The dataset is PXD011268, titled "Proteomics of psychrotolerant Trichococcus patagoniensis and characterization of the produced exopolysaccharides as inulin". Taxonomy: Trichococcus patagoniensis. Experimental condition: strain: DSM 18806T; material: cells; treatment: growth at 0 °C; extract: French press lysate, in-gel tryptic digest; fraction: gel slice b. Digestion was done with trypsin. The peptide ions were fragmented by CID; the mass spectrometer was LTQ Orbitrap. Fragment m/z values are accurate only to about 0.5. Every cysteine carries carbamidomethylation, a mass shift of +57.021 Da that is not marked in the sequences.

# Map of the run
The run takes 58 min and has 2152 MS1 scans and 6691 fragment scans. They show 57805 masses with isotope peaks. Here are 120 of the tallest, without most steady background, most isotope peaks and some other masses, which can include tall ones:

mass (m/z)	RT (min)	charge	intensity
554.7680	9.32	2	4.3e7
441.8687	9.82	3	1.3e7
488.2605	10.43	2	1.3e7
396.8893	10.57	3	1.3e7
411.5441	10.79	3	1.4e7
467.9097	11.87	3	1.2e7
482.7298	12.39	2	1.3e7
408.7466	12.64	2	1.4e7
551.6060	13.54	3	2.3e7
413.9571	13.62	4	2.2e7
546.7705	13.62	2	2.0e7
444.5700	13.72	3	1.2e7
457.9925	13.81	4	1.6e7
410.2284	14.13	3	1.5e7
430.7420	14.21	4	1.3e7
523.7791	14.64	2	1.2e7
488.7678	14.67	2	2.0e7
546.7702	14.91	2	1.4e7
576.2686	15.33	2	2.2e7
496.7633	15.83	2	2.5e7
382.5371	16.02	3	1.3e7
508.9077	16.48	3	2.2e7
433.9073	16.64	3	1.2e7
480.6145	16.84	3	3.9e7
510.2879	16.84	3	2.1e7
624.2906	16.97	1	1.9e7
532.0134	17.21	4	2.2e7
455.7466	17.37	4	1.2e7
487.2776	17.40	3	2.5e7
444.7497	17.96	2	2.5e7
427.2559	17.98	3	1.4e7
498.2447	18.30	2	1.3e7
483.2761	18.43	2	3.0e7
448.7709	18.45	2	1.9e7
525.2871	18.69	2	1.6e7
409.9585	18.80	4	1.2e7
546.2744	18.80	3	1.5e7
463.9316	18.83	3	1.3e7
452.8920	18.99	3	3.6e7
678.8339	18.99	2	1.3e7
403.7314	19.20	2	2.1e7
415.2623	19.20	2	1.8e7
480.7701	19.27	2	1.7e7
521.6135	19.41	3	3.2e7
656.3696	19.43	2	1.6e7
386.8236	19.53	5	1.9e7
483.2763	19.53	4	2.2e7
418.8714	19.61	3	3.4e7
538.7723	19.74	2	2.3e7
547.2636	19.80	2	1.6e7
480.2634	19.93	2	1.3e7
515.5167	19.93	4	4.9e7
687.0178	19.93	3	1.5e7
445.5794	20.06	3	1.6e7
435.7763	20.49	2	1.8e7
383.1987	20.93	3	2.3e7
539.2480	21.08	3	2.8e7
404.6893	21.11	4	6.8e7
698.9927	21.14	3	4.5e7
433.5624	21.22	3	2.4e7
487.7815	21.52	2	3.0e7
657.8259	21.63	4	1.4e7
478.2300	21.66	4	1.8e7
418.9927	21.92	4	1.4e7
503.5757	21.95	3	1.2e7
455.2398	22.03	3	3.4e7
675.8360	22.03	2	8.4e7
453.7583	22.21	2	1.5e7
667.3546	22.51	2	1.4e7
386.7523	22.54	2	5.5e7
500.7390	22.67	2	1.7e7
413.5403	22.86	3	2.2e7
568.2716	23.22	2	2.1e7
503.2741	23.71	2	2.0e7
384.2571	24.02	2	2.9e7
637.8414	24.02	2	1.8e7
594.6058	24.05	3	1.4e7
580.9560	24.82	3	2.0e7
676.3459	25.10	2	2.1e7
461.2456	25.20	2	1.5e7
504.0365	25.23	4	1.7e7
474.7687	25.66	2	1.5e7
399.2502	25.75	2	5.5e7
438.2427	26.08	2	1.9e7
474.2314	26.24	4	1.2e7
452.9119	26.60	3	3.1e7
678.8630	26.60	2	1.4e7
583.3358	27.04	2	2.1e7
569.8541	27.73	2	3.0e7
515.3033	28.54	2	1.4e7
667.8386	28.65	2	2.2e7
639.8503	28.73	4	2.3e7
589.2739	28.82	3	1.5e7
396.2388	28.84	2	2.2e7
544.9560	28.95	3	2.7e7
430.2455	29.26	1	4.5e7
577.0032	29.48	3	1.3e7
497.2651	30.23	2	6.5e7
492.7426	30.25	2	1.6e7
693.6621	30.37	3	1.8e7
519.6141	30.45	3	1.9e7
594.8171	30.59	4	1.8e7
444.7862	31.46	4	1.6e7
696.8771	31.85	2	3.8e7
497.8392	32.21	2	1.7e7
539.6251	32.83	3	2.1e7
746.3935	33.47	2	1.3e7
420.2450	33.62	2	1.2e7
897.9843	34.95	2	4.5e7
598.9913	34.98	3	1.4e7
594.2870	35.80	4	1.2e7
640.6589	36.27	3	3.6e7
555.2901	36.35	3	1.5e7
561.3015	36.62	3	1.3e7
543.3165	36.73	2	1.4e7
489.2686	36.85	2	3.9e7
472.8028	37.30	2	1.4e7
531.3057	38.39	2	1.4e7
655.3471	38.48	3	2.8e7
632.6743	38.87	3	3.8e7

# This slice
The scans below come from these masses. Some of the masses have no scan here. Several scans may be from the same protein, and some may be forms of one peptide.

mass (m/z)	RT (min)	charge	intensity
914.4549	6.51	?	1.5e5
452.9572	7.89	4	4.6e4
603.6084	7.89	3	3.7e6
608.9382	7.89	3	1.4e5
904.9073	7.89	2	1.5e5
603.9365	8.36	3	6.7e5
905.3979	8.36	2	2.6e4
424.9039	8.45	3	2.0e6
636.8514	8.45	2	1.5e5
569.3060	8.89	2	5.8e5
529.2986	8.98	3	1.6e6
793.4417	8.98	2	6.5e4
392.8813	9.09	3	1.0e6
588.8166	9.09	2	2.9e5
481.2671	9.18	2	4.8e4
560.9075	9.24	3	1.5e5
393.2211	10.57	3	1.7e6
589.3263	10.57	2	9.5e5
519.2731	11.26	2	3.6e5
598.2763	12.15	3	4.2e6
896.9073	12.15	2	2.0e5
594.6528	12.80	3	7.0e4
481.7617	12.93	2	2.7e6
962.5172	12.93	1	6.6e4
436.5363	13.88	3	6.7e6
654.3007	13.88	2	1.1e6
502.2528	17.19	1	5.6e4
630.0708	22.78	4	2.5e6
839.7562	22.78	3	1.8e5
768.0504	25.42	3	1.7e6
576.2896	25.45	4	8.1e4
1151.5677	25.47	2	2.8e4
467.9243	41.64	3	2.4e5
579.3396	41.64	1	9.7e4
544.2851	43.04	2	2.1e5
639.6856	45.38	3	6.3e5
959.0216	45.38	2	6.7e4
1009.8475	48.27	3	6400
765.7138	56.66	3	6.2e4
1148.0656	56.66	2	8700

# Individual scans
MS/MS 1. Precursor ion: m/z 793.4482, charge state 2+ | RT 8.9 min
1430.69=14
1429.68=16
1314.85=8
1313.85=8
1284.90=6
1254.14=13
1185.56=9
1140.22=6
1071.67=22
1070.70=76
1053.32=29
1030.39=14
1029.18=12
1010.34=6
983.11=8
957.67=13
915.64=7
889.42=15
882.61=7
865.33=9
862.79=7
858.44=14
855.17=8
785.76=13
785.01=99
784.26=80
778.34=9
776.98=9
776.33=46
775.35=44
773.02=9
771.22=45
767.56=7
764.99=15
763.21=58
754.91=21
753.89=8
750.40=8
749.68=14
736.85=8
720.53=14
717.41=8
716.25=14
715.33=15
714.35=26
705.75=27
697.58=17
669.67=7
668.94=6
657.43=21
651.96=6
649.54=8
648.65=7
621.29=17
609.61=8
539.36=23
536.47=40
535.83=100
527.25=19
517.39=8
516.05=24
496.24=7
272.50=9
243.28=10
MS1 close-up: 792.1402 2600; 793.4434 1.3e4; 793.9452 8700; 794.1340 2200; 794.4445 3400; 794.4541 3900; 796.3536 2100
Peptide call: SANKDSTNVIKRPR (prob. 99%)
Peak labels:
b5 or b10++	516.05
y9++	535.83
y4-NH3	539.36
y11++	657.43
y5	669.67
y12++	714.35
y6-H2O or y13++	750.40
precursor-H2O++	784.26
y7	882.61
a9	889.42
b10	1030.39
y9	1070.70
y9 M+1	1071.67
y10	1185.56
y11	1313.85

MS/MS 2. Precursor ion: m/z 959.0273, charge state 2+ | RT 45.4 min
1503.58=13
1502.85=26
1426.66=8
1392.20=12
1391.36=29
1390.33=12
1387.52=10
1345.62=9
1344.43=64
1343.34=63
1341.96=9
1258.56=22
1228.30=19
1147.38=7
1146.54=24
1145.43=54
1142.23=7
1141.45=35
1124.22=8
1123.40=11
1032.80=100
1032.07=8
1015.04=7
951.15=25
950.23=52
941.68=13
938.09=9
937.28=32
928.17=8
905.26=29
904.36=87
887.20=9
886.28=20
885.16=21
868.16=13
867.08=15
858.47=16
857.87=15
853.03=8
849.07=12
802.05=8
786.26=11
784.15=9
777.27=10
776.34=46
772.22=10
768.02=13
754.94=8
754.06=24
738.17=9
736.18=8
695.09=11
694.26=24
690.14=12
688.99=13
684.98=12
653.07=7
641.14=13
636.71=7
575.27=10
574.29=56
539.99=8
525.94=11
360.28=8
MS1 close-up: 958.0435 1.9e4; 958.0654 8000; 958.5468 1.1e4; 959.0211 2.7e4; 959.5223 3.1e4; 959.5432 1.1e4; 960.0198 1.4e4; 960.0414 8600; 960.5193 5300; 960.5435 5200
Peptide call: TTLVDELLKQSDTLNAR (prob. 99%)
Peak labels:
y3	360.28
y5	574.29
y5 M+1	575.27
b6-H2O	641.14
y6	688.99
y12++	694.26
b7-H2O	754.06
b7-H2O M+1	754.94
b7	772.22
y7	776.34
y7 M+1	777.27
y15++	857.87
b8	885.16
y8	904.36
y8 M+1	905.26
precursor-H2O++	950.23
y9	1032.80
b10-H2O	1123.40
b10-H2O M+1	1124.22
b10	1141.45
y10	1145.43
y10 M+1	1146.54
y11	1258.56
b12	1343.34
b12 M+1	1344.43
y12	1387.52
b13-H2O	1426.66
y13	1502.85

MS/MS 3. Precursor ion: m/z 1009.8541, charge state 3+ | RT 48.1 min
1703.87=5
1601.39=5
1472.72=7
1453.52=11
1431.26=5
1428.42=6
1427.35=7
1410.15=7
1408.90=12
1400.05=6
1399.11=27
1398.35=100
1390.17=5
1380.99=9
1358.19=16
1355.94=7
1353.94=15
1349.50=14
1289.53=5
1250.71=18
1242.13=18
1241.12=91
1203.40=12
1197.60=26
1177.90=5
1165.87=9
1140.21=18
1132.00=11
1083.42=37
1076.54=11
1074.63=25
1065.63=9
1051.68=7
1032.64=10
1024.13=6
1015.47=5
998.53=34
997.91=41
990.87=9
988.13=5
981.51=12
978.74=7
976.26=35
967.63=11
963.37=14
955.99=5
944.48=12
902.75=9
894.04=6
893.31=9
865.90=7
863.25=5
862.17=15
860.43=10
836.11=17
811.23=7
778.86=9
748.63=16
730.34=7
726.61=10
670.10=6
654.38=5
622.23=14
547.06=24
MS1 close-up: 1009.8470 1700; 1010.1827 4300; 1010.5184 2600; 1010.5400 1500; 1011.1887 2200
Peptide call: EALPVLHIDEPTLQM[Oxidation]TFLTNNSPFAGR (prob. 99%)
Peak labels:
y5	547.06
y7-H2O	730.34
b14++	778.86
y8	862.17
y8 M+1	863.25
b16-H2O++	894.04
b16++	902.75
y17++	955.99
y9	963.37
b17-H2O++	967.63
b17++	976.26
b18-H2O++	1024.13
b19-H2O++	1074.63
y10	1076.54
b19++	1083.42
b20-NH3++ or b20-H2O++	1132.00
b21++	1197.60
y21++	1203.40
b22++	1241.12
y22-H2O++	1250.71
b23++	1289.53
b25++	1398.35
b26++	1427.35
y13-H2O	1453.52
b15	1703.87

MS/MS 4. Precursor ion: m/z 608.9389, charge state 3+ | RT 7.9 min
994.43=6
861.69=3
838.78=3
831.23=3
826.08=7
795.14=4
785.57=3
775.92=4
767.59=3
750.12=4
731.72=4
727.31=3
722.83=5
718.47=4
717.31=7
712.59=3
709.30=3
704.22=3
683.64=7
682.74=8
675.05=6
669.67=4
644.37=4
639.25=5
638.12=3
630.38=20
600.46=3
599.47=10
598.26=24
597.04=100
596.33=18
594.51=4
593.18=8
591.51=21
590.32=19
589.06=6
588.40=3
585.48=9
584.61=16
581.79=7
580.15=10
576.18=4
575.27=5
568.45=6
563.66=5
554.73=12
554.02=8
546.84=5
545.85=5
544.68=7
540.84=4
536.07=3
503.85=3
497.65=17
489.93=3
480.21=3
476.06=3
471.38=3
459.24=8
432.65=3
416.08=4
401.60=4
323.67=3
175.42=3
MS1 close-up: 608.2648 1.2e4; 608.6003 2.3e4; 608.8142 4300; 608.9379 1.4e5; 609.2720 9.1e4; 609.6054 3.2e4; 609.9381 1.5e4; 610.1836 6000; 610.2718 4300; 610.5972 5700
Peptide call: KAEM[Oxidation]QDM[Oxidation]QNSGNGQVR (prob. 99%)
Peak labels:
y4	459.24
y9++	480.21
b8++	497.65
y10++	554.02
b9++	554.73
y6	630.38
y7	717.31
y7 M+1	718.47
b8	994.43

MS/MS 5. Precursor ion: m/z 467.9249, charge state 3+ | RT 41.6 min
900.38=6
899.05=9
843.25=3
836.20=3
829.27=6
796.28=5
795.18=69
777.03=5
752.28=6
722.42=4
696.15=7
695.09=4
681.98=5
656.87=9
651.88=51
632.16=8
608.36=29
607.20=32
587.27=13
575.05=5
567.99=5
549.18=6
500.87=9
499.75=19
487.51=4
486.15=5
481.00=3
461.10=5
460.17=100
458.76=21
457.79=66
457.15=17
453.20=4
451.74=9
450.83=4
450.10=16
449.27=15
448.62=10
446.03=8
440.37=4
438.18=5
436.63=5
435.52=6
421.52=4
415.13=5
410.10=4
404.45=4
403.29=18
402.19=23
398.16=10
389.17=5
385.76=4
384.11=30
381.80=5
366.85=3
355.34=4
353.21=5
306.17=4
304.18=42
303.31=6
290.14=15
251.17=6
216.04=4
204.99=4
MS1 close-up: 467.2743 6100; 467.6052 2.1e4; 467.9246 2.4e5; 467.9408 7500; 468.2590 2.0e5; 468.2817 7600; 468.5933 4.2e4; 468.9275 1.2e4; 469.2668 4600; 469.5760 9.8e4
Peptide call: VSKLFGYFGLDR (prob. 99%)
Peak labels:
y2	290.14
y5++	304.18
y6++	385.76
b7++	398.16
y4	460.17
y4 M+1	461.10
y5	607.20
b6	632.16
y11++	651.88
b7	795.18
b7 M+1	796.28

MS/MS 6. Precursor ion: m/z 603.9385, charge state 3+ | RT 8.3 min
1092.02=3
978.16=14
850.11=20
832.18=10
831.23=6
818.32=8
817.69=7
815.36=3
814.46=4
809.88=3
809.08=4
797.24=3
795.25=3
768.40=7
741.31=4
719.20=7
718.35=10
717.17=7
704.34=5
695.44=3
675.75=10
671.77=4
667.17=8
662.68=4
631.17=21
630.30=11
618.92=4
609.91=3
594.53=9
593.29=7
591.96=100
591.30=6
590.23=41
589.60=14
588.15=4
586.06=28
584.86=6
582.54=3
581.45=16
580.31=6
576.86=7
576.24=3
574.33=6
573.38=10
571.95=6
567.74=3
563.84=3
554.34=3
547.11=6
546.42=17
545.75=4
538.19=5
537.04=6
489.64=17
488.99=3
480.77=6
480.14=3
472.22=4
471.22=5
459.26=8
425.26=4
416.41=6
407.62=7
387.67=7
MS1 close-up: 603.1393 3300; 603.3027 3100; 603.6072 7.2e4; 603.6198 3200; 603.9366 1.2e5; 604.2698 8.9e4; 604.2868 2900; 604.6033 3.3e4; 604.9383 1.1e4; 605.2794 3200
Peptide call: KAEM[Oxidation]QDMQNSGNGQVR selected as M+1 (prob. 50%); or KAEM[Oxidation]QDMQNSGN[Deamidated]GQVR (prob. 30%); or KAEM[Oxidation]QDMQNSGNGQ[Deamidated]VR (prob. 5%)
Peak labels (best match):
y4	459.26
y9++	480.14
b8++	489.64
y10++	545.75
y5	573.38
b5-H2O	586.06
b10++	590.23
y6	630.30
b12++	675.75
y7	717.17
b15++	818.32
y8	831.23
b7	850.11
b8	978.16

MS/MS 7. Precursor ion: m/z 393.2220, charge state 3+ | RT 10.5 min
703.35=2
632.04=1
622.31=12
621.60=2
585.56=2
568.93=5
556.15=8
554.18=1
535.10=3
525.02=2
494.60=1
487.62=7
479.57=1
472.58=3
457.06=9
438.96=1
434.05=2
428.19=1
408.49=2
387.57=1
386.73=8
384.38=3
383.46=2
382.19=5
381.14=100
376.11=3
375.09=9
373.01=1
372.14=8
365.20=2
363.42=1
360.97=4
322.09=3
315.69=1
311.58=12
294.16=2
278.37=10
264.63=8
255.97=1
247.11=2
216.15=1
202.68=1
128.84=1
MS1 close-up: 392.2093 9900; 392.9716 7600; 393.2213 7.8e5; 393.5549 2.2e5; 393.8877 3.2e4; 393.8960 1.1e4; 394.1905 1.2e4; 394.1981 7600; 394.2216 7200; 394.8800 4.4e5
Peptide call: SKGALVSTETGK (prob. 99%)
Peak labels:
b6++	278.37
y6++	311.58
b7++	322.09
y7++	360.97
y4	434.05
b5	457.06
y10-H2O++	472.58
b10++	487.62
y5	535.10
b6	556.15
y6	622.31

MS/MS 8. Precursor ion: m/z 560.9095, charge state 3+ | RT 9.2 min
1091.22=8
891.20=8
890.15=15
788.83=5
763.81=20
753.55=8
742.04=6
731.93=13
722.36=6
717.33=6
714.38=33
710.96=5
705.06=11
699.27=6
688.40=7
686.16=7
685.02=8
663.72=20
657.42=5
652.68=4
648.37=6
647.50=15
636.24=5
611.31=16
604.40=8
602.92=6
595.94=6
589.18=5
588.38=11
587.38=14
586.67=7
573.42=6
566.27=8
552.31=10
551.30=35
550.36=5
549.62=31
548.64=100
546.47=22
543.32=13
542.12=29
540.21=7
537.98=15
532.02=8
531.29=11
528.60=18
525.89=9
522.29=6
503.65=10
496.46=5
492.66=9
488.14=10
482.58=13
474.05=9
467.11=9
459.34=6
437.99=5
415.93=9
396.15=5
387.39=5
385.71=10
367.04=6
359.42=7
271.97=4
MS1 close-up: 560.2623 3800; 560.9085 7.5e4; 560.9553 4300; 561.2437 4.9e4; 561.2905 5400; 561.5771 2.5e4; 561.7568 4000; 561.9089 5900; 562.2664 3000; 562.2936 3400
Relative to scan 4, the neutral mass is about 144.09 Da lighter. Shared peaks include scan 4's y4 and y7. Shifted by that mass, divided by the ion's charge: that scan's b9++ to 482.58 (b8++ here).
Peptide call: AEMQDM[Oxidation]QNSGNGQVR (prob. 65%); or AEM[Oxidation]QDMQNSGNGQVR (prob. 20%)
Peak labels (best match):
y7++	359.42
y4	459.34
b8++	482.58
y5	573.42
y11++	611.31
y7	717.33
b6	722.36
y13-H2O++	731.93

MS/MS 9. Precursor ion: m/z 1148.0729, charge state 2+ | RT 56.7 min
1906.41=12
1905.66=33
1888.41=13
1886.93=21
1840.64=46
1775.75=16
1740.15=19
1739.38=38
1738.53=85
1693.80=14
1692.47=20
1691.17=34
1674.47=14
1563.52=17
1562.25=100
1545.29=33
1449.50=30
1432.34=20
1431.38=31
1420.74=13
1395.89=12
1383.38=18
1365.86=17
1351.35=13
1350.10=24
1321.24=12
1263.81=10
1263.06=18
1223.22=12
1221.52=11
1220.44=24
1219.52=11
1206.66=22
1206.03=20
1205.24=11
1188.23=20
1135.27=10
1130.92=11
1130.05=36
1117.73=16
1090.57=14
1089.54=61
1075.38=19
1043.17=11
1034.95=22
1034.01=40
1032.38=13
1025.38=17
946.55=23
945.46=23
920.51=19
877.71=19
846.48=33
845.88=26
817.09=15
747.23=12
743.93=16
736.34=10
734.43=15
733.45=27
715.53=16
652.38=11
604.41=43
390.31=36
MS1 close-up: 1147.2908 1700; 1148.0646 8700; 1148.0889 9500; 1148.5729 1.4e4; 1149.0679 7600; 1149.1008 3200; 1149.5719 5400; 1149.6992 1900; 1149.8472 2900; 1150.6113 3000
Peptide call: VQIDTPEEYMGSVIETISQR (prob. 99%)
Peak labels:
y3	390.31
y5	604.41
y6	733.45
y6 M+1	734.43
y7	846.48
y16++	920.51
y8	945.46
y9	1032.38
b9	1075.38
y10	1089.54
y10 M+1	1090.57
b10	1206.66
y11	1220.44
y11 M+1	1221.52
b13	1449.50
y15	1738.53
y15 M+1	1739.38
b16-NH3	1775.75
b17	1905.66

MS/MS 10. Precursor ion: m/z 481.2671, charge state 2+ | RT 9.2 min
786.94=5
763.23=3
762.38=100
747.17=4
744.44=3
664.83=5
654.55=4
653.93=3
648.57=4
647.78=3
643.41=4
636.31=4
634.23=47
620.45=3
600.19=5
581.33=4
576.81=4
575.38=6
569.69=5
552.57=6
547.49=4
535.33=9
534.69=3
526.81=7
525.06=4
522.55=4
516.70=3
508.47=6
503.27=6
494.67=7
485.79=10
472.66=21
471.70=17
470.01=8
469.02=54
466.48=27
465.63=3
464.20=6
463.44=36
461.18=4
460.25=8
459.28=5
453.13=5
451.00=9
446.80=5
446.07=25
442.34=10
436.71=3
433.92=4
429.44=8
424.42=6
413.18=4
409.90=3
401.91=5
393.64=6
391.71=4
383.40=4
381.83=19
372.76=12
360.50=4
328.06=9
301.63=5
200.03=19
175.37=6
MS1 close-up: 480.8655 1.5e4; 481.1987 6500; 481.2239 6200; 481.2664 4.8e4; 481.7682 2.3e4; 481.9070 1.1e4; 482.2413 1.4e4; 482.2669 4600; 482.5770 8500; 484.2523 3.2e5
Peptide call: AKQMTNIR (prob. 80%)
Peak labels:
b2	200.03
b3	328.06
y6-H2O++	372.76
y6++	381.83
y7++	446.07
b4	459.28
y4	503.27
y5	634.23
y6	762.38
y6 M+1	763.23

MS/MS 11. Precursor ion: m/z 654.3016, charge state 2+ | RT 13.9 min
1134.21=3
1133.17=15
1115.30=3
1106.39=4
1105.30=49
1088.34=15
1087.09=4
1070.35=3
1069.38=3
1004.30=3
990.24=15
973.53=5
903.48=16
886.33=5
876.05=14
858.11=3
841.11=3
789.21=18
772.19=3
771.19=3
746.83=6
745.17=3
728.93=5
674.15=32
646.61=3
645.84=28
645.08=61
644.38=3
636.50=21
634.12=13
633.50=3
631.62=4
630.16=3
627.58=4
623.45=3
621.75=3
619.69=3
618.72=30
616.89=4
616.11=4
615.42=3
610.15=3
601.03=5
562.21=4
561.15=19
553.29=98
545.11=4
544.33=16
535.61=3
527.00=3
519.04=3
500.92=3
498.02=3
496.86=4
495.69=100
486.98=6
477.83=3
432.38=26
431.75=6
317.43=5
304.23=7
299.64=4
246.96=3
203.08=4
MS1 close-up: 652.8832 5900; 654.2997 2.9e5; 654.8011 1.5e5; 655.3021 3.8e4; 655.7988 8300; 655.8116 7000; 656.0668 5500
Peptide call: AMDSNDLEKER (prob. 99%)
Peak labels:
b2	203.08
y8++	495.69
b5-H2O	500.92
b5	519.04
y9-H2O++ or y4-NH3	544.33
y9++	553.29
y4	561.15
y4 M+1	562.21
b6-H2O	616.11
y10++	618.72
b6	634.12
precursor-H2O++	645.08
y5	674.15
y6-H2O	771.19
y6-NH3	772.19
y6	789.21
b8-H2O	858.11
b8	876.05
y7-NH3	886.33
y7	903.48
y8	990.24
b9	1004.30
y9-NH3	1088.34
y9	1105.30
y9 M+1	1106.39
b10-H2O	1115.30
b10	1133.17
b10 M+1	1134.21

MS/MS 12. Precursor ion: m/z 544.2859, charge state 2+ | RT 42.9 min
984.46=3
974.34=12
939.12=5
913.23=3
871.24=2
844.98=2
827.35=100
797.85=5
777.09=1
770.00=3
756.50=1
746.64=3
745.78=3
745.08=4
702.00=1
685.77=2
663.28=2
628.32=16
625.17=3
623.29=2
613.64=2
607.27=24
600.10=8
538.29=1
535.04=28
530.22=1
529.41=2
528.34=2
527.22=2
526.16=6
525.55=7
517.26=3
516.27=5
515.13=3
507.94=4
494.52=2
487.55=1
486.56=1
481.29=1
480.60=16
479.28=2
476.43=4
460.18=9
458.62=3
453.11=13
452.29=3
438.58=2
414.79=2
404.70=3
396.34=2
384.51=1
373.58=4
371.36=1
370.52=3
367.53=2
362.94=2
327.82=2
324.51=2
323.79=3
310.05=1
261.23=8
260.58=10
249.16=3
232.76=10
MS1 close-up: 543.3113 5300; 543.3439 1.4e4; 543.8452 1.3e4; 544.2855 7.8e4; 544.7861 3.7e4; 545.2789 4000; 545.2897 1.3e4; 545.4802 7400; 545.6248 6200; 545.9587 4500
Peptide call: LFGYFGLDR (prob. 99%)
Peak labels:
b2	261.23
a4	453.11
y4	460.18
precursor-H2O++	535.04
y5	607.27
b5	628.32
y7	827.35
y8	974.34

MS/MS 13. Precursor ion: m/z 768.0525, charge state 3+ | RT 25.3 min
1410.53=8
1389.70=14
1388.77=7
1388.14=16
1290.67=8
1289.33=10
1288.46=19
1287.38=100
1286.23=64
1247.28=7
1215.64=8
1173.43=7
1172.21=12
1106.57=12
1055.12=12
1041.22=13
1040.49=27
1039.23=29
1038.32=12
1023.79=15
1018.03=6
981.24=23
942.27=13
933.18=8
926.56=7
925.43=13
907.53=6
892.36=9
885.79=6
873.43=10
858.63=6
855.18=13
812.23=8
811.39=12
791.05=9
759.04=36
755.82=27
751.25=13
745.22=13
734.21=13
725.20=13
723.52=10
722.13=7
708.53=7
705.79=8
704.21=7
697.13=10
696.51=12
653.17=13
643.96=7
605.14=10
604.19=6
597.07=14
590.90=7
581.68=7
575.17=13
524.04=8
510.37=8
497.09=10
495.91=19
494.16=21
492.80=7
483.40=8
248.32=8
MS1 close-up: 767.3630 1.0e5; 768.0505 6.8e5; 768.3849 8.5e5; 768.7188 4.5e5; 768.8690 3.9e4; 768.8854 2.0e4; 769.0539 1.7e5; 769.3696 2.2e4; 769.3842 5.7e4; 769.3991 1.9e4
Peptide call: GALVSTETGKTTTYGIM[Oxidation]GVEDR (prob. 90%)
Peak labels:
y5	575.17
b14-H2O++	697.13
y6-H2O	704.21
b14++	705.79
y6	722.13
b15++	734.21
b8	759.04
b16++	791.05
y8	892.36
b14	1410.53

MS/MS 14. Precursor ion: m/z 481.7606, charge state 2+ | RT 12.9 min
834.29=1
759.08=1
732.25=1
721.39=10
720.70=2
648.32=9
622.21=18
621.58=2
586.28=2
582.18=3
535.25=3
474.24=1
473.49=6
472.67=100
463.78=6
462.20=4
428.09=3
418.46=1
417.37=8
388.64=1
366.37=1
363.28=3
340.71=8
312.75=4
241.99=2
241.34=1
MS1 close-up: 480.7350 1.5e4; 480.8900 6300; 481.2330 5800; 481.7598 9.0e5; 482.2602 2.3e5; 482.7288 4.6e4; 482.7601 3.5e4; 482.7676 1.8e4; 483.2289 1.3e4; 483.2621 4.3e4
Relative to scan 7, this peptide measures about 215.14 Da lighter. The peaks in common include scan 7's y5 and y6. Shifted by that mass: scan 7's b5 to 241.99 (b3 here).
Peptide call: GALVSTETGK (prob. 90%)
Peak labels:
b3	241.99
y8++	417.37
b5	428.09
precursor-H2O++	472.67
y5	535.25
y6	622.21
y7	721.39

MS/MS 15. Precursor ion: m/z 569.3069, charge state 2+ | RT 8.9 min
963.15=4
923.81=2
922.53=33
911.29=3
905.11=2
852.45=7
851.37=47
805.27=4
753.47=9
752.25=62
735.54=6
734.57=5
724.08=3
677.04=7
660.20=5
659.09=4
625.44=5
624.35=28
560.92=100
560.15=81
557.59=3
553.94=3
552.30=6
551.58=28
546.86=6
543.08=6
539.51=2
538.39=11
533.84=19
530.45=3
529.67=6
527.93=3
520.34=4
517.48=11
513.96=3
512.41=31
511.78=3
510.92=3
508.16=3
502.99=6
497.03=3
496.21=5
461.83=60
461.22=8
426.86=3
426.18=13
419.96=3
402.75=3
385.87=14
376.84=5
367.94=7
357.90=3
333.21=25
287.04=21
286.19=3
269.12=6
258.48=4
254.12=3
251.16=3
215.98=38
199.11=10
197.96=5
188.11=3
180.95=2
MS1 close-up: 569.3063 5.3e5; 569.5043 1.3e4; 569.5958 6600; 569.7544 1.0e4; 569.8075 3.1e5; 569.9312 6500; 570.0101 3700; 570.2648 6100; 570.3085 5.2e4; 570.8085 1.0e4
Peptide call: NTAVQYKGTR (prob. 99%)
Peak labels:
a2	188.11
b2-H2O	197.96
b2-NH3	199.11
b2	215.98
b3-H2O	269.12
b3	287.04
y3	333.21
b4	385.87
y7++	426.18
y4	461.22
y8++	461.83
b5-H2O	496.21
y9++	512.41
precursor-H2O++	560.15
y5	624.35
y5 M+1	625.44
b6-NH3	660.20
y6	752.25
b7	805.27
y7	851.37
y7 M+1	852.45
y8	922.53

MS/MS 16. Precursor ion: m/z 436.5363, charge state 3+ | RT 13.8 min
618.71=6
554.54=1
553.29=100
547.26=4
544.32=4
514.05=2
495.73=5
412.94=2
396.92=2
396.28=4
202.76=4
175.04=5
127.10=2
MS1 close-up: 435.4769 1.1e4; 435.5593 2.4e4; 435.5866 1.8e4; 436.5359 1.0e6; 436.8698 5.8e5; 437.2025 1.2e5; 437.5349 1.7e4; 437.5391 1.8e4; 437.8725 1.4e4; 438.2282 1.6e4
Same neutral mass as scan 11, at another charge and at about the same time. Shared peaks include scan 11's y8++, y9++ and y10++.
Peptide call: AMDSNDLEKER (prob. 90%)
Peak labels:
y8++	495.73
y9++	553.29
y10++	618.71

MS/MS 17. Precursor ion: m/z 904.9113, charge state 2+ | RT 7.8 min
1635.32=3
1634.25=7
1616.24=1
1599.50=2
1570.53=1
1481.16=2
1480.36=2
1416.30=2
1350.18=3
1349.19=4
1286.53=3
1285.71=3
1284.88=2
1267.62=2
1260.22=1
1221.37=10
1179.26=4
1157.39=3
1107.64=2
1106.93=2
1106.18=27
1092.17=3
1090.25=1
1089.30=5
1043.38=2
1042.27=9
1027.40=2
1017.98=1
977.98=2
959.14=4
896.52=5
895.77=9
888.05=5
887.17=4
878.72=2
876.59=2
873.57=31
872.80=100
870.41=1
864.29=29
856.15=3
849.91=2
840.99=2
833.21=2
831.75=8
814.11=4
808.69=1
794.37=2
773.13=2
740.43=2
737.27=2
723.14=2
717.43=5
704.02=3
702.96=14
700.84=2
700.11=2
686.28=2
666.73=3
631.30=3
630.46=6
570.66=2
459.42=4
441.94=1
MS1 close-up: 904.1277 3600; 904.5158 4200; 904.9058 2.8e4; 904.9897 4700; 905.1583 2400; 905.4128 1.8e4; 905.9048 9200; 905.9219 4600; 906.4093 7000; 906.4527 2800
Peptide call: KAEMQDM[Oxidation]QNSGNGQVR (prob. 99%)
Peak labels:
b6	702.96
b6 M+1	704.02
y8-NH3	814.11
precursor-H2O++	895.77
y9	959.14
y10-NH3	1089.30
y10-NH3 M+1	1090.25
b9	1092.17
y10	1106.18
b10	1179.26
y11	1221.37
y13	1480.36
y13 M+1	1481.16

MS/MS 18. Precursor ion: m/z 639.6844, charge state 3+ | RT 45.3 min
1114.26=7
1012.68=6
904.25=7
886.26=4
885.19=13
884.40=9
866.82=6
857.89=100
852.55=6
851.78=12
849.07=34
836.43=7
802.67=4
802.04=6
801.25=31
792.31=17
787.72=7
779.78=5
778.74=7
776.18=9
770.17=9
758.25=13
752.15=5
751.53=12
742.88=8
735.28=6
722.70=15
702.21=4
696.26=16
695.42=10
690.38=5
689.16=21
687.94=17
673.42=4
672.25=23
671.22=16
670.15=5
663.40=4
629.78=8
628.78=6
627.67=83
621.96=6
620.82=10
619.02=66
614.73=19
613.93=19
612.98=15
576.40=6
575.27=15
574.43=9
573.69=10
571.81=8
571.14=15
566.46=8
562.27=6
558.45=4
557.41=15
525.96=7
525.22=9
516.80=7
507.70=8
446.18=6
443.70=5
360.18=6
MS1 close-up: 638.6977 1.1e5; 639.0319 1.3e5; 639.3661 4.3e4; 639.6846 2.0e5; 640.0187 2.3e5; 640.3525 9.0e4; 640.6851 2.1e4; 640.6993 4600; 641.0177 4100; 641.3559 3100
Same neutral mass as scan 2, in a different charge state and at about the same time. Shared peaks include that scan's y3, y5, y6, y7 and y15++.
Peptide call: TTLVDELLKQSDTLNAR (prob. 99%)
Peak labels:
y3	360.18
y9++	516.80
b10++	571.14
y10++	573.69
y5	574.43
b11++	614.73
y11++	629.78
b12++ or y6-NH3	672.25
y6	689.16
b13++	722.70
y13++	752.15
y7	776.18
y14++	801.25
b15++	836.43
y15-H2O++	849.07
y15++	857.89

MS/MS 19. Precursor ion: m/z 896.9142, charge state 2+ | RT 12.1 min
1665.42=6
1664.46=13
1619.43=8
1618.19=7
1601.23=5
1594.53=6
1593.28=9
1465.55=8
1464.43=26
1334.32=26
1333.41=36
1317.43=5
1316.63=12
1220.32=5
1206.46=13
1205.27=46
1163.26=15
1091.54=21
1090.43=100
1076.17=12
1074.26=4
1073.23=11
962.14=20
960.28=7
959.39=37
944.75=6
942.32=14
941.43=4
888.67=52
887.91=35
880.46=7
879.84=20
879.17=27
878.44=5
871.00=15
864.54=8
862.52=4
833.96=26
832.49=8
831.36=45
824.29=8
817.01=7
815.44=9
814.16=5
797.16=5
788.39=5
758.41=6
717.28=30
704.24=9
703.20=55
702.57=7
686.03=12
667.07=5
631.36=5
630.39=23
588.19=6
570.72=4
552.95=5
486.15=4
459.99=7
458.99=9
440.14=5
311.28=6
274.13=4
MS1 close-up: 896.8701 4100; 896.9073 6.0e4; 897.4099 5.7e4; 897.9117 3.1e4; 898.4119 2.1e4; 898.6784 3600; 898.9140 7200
Relative to scan 17, the neutral mass is about 15.99 Da lighter. Shared peaks include scan 17's b6 and y9. Moved by the same mass: that scan's b9 to 1076.17, b10 to 1163.26, y10 to 1090.43, y11 to 1205.27, y13 to 1464.43.
Peptide call: KAEMQDMQNSGNGQVR (prob. 99%)
Peak labels:
y2	274.13
y4	458.99
b5	588.19
y6	630.39
y6 M+1	631.36
y12++	667.07
b6-NH3	686.03
b6	703.20
b6 M+1	704.24
y7	717.28
y14++	797.16
y8-NH3	814.16
b7-NH3	817.01
y8	831.36
y8 M+1	832.49
b7	833.96
precursor-H2O++	887.91
precursor-NH3++	888.67
y9-H2O	941.43
y9-NH3	942.32
y9	959.39
y9 M+1	960.28
b8	962.14
y10-NH3	1073.23
y10-NH3 M+1	1074.26
b9	1076.17
y10	1090.43
y10 M+1	1091.54
b10	1163.26
y11	1205.27
y11 M+1	1206.46
b11	1220.32
y12	1333.41
y13	1464.43
y13 M+1	1465.55
y14	1593.28
y15	1664.46
y15 M+1	1665.42

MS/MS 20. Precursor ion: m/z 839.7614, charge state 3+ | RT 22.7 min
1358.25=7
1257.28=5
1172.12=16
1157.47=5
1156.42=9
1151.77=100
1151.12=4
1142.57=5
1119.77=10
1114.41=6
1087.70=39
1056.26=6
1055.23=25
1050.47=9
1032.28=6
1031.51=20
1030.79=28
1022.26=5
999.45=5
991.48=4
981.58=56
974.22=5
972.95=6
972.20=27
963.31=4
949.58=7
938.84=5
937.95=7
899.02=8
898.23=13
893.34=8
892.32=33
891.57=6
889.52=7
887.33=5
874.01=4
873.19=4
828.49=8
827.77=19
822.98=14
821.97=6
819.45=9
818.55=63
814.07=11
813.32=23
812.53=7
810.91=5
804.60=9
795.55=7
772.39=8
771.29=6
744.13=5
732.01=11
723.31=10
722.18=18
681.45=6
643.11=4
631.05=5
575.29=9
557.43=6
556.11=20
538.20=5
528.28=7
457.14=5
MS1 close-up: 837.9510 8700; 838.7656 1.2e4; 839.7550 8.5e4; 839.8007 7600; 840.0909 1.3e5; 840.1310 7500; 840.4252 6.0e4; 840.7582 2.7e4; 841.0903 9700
Against scan 13, this peptide measures about 215.13 Da heavier. Shared peaks include scan 13's y5, y6 and y8. Moved by the same mass, divided by the ion's charge: scan 13's b14++ to 813.32 (b16++ here), b16++ to 898.23 (b18++ here).
Peptide call: SKGALVSTETGKTTTYGIM[Oxidation]GVEDR (prob. 99%)
Peak labels:
b5	457.14
b6-H2O	538.20
b6	556.11
y5	575.29
b14++	681.45
y6	722.18
y6 M+1	723.31
b15++	732.01
y14++	772.39
b16++	813.32
y15++	822.98
y16++	887.33
y8	892.32
y8 M+1	893.34
b18++	898.23
y17++	937.95
b19++	972.20
y18++	981.58
y19++	1030.79
b11	1031.51
b21++	1050.47
y9	1055.23
y9 M+1	1056.26
y20++	1087.70
y22++	1151.77
y10	1156.42
y10 M+1	1157.47
b23++	1172.12

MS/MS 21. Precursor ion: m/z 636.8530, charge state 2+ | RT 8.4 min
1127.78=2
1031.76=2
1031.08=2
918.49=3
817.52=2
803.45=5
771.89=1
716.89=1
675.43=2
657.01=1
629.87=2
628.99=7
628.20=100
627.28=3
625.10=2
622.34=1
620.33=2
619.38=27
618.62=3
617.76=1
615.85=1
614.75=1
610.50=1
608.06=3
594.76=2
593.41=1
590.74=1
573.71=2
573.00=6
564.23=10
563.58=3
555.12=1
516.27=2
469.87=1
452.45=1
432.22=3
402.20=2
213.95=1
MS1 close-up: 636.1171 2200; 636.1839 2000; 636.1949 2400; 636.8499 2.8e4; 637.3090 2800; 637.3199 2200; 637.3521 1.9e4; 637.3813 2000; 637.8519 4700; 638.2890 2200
Peptide call: QILDKNEREK (prob. 99%)
Peak labels:
y6++	402.20
y3	432.22
y8++	516.27
y9++	573.00
precursor-H2O++	628.20
y5	675.43
y6	803.45
y7	918.49

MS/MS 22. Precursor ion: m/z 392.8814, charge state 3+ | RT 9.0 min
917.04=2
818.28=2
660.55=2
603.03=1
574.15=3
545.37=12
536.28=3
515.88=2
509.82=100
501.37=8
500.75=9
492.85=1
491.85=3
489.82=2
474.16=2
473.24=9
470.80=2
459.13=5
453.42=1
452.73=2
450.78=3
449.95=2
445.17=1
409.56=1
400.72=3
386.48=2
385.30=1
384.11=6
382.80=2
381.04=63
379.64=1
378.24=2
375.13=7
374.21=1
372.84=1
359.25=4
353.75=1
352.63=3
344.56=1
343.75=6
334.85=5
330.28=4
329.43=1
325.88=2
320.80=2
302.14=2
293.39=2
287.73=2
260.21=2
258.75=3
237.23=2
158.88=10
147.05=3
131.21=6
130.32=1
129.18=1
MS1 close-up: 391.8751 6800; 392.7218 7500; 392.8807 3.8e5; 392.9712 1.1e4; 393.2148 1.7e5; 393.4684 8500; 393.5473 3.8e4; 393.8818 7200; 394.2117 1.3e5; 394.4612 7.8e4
Compared with scan 1, the neutral mass is about 409.26 Da lighter. Moved by the same mass, divided by the ion's charge: scan 1's y5 to 260.21 (y2 here), y7 to 473.24 (y4 here), y12++ to 509.82 (y9++ here).
Peptide call: SANKDSTNVIK (prob. 99%)
Peak labels:
y1	147.05
b2	158.88
b5++	258.75
y2	260.21
b7++	352.63
y3	359.25
b4-NH3	384.11
b4-NH3 M+1	385.30
b8-H2O++	400.72
b9++	459.13
y4	473.24
y4 M+1	474.16
y9-H2O++	500.75
y9++	509.82
y10-H2O++	536.28
y10++	545.37
y5	574.15

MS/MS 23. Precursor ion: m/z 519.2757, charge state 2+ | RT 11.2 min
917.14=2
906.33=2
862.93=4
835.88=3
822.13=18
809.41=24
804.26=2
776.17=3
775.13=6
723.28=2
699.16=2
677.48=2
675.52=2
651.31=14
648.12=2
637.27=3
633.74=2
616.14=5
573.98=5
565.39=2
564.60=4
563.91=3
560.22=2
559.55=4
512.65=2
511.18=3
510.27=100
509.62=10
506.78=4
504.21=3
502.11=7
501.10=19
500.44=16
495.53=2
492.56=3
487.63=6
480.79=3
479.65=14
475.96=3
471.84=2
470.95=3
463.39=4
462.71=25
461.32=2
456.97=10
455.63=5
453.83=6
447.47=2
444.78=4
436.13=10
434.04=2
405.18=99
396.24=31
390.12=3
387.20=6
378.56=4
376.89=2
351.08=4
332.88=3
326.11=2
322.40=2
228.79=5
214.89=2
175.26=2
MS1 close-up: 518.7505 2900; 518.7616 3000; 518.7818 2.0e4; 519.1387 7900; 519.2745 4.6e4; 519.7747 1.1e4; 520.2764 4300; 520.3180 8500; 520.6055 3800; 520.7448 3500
Peptide call: LDGTSKNFR (prob. 99%)
Peak labels:
y1	175.26
b4	387.20
y7-H2O++	396.24
y7++	405.18
y3	436.13
y8++	462.71
precursor-H2O++	510.27
y5	651.31
y7	809.41
y8-H2O	906.33

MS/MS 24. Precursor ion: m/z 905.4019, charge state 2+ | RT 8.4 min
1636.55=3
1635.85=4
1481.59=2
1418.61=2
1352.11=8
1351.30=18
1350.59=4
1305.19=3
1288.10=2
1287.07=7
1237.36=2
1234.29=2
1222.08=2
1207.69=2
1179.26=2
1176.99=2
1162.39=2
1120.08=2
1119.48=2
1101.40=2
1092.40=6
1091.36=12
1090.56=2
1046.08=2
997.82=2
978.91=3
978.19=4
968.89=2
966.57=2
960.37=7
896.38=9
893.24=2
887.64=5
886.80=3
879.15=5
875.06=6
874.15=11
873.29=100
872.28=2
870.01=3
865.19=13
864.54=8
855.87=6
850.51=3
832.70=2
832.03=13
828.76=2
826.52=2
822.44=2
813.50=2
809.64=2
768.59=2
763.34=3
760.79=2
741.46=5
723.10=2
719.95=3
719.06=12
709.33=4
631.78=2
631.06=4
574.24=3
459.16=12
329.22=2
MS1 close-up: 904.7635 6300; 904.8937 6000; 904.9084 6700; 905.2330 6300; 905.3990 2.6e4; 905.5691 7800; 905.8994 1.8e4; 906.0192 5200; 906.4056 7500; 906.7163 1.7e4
Peptide call: KAEM[Oxidation]QDMQNSGN[Deamidated]GQVR (prob. 60%); or KAEMQDM[Oxidation]QNSGN[Deamidated]GQVR (prob. 40%)
Peak labels (best match):
y4	459.16
y5	574.24
y6	631.06
b6	719.06
b6 M+1	719.95
b7-H2O or y8	832.03
precursor-H2O++	896.38
b8	978.19
y10	1091.36
b10	1179.26
b12	1351.30
b12 M+1	1352.11

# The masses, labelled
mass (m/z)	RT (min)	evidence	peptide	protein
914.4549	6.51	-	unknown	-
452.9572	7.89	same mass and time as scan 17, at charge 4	KAEMQDM[Oxidation]QNSGNGQVR	bipA
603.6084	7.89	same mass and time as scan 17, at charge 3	KAEMQDM[Oxidation]QNSGNGQVR	bipA
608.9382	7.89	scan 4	KAEM[Oxidation]QDM[Oxidation]QNSGNGQVR	bipA
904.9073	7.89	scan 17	KAEMQDM[Oxidation]QNSGNGQVR	bipA
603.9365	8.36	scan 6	KAEM[Oxidation]QDMQNSGNGQVR selected as M+1 (modification uncertain)	bipA
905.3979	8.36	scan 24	KAEM[Oxidation]QDMQNSGN[Deamidated]GQVR (site uncertain)	bipA
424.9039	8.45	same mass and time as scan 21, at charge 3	QILDKNEREK	bipA
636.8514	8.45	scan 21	QILDKNEREK	bipA
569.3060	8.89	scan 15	NTAVQYKGTR	bipA
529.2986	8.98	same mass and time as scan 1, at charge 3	SANKDSTNVIKRPR	bipA
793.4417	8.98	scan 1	SANKDSTNVIKRPR	bipA
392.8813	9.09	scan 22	SANKDSTNVIK	bipA
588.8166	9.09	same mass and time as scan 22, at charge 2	SANKDSTNVIK	bipA
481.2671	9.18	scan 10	AKQMTNIR (uncertain)	bipA, if the peptide is right
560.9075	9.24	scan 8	AEMQDM[Oxidation]QNSGNGQVR (site uncertain)	bipA
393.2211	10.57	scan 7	SKGALVSTETGK	bipA
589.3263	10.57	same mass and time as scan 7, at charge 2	SKGALVSTETGK	bipA
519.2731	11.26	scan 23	LDGTSKNFR	bipA
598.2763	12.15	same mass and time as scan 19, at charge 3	KAEMQDMQNSGNGQVR	bipA
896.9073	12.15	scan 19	KAEMQDMQNSGNGQVR	bipA
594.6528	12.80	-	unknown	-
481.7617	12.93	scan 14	GALVSTETGK	bipA
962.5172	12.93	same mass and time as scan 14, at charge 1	GALVSTETGK	bipA
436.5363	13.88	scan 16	AMDSNDLEKER	bipA
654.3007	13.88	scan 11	AMDSNDLEKER	bipA
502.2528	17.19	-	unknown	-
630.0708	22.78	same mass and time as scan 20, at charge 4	SKGALVSTETGKTTTYGIM[Oxidation]GVEDR	bipA
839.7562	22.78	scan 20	SKGALVSTETGKTTTYGIM[Oxidation]GVEDR	bipA
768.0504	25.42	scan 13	GALVSTETGKTTTYGIM[Oxidation]GVEDR	bipA
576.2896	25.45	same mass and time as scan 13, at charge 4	GALVSTETGKTTTYGIM[Oxidation]GVEDR	bipA
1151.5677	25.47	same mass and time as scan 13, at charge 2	GALVSTETGKTTTYGIM[Oxidation]GVEDR	bipA
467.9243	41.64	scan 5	VSKLFGYFGLDR	bipA
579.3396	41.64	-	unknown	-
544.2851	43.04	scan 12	LFGYFGLDR	bipA
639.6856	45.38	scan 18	TTLVDELLKQSDTLNAR	bipA
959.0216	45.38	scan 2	TTLVDELLKQSDTLNAR	bipA
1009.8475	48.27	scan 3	EALPVLHIDEPTLQM[Oxidation]TFLTNNSPFAGR	bipA
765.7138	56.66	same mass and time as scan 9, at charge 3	VQIDTPEEYMGSVIETISQR	bipA
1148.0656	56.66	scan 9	VQIDTPEEYMGSVIETISQR	bipA

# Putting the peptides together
- Scans 1, 2, 3, 4, 5, 6, 7, 8, 9, 11, 12, 13, 14, 15, 16, 17, 18, 19, 20, 21, 22, 23 and 24: 17 peptides of Large ribosomal subunit assembly factor BipA (bipA, A0A2T5IRC9). These scans cover residues 21-37, 44-54, 62-71, 246-266, 299-325, 407-442, 488-511, 552-565 and 594-603 of its 612 residues. Scan 10 may belong here too.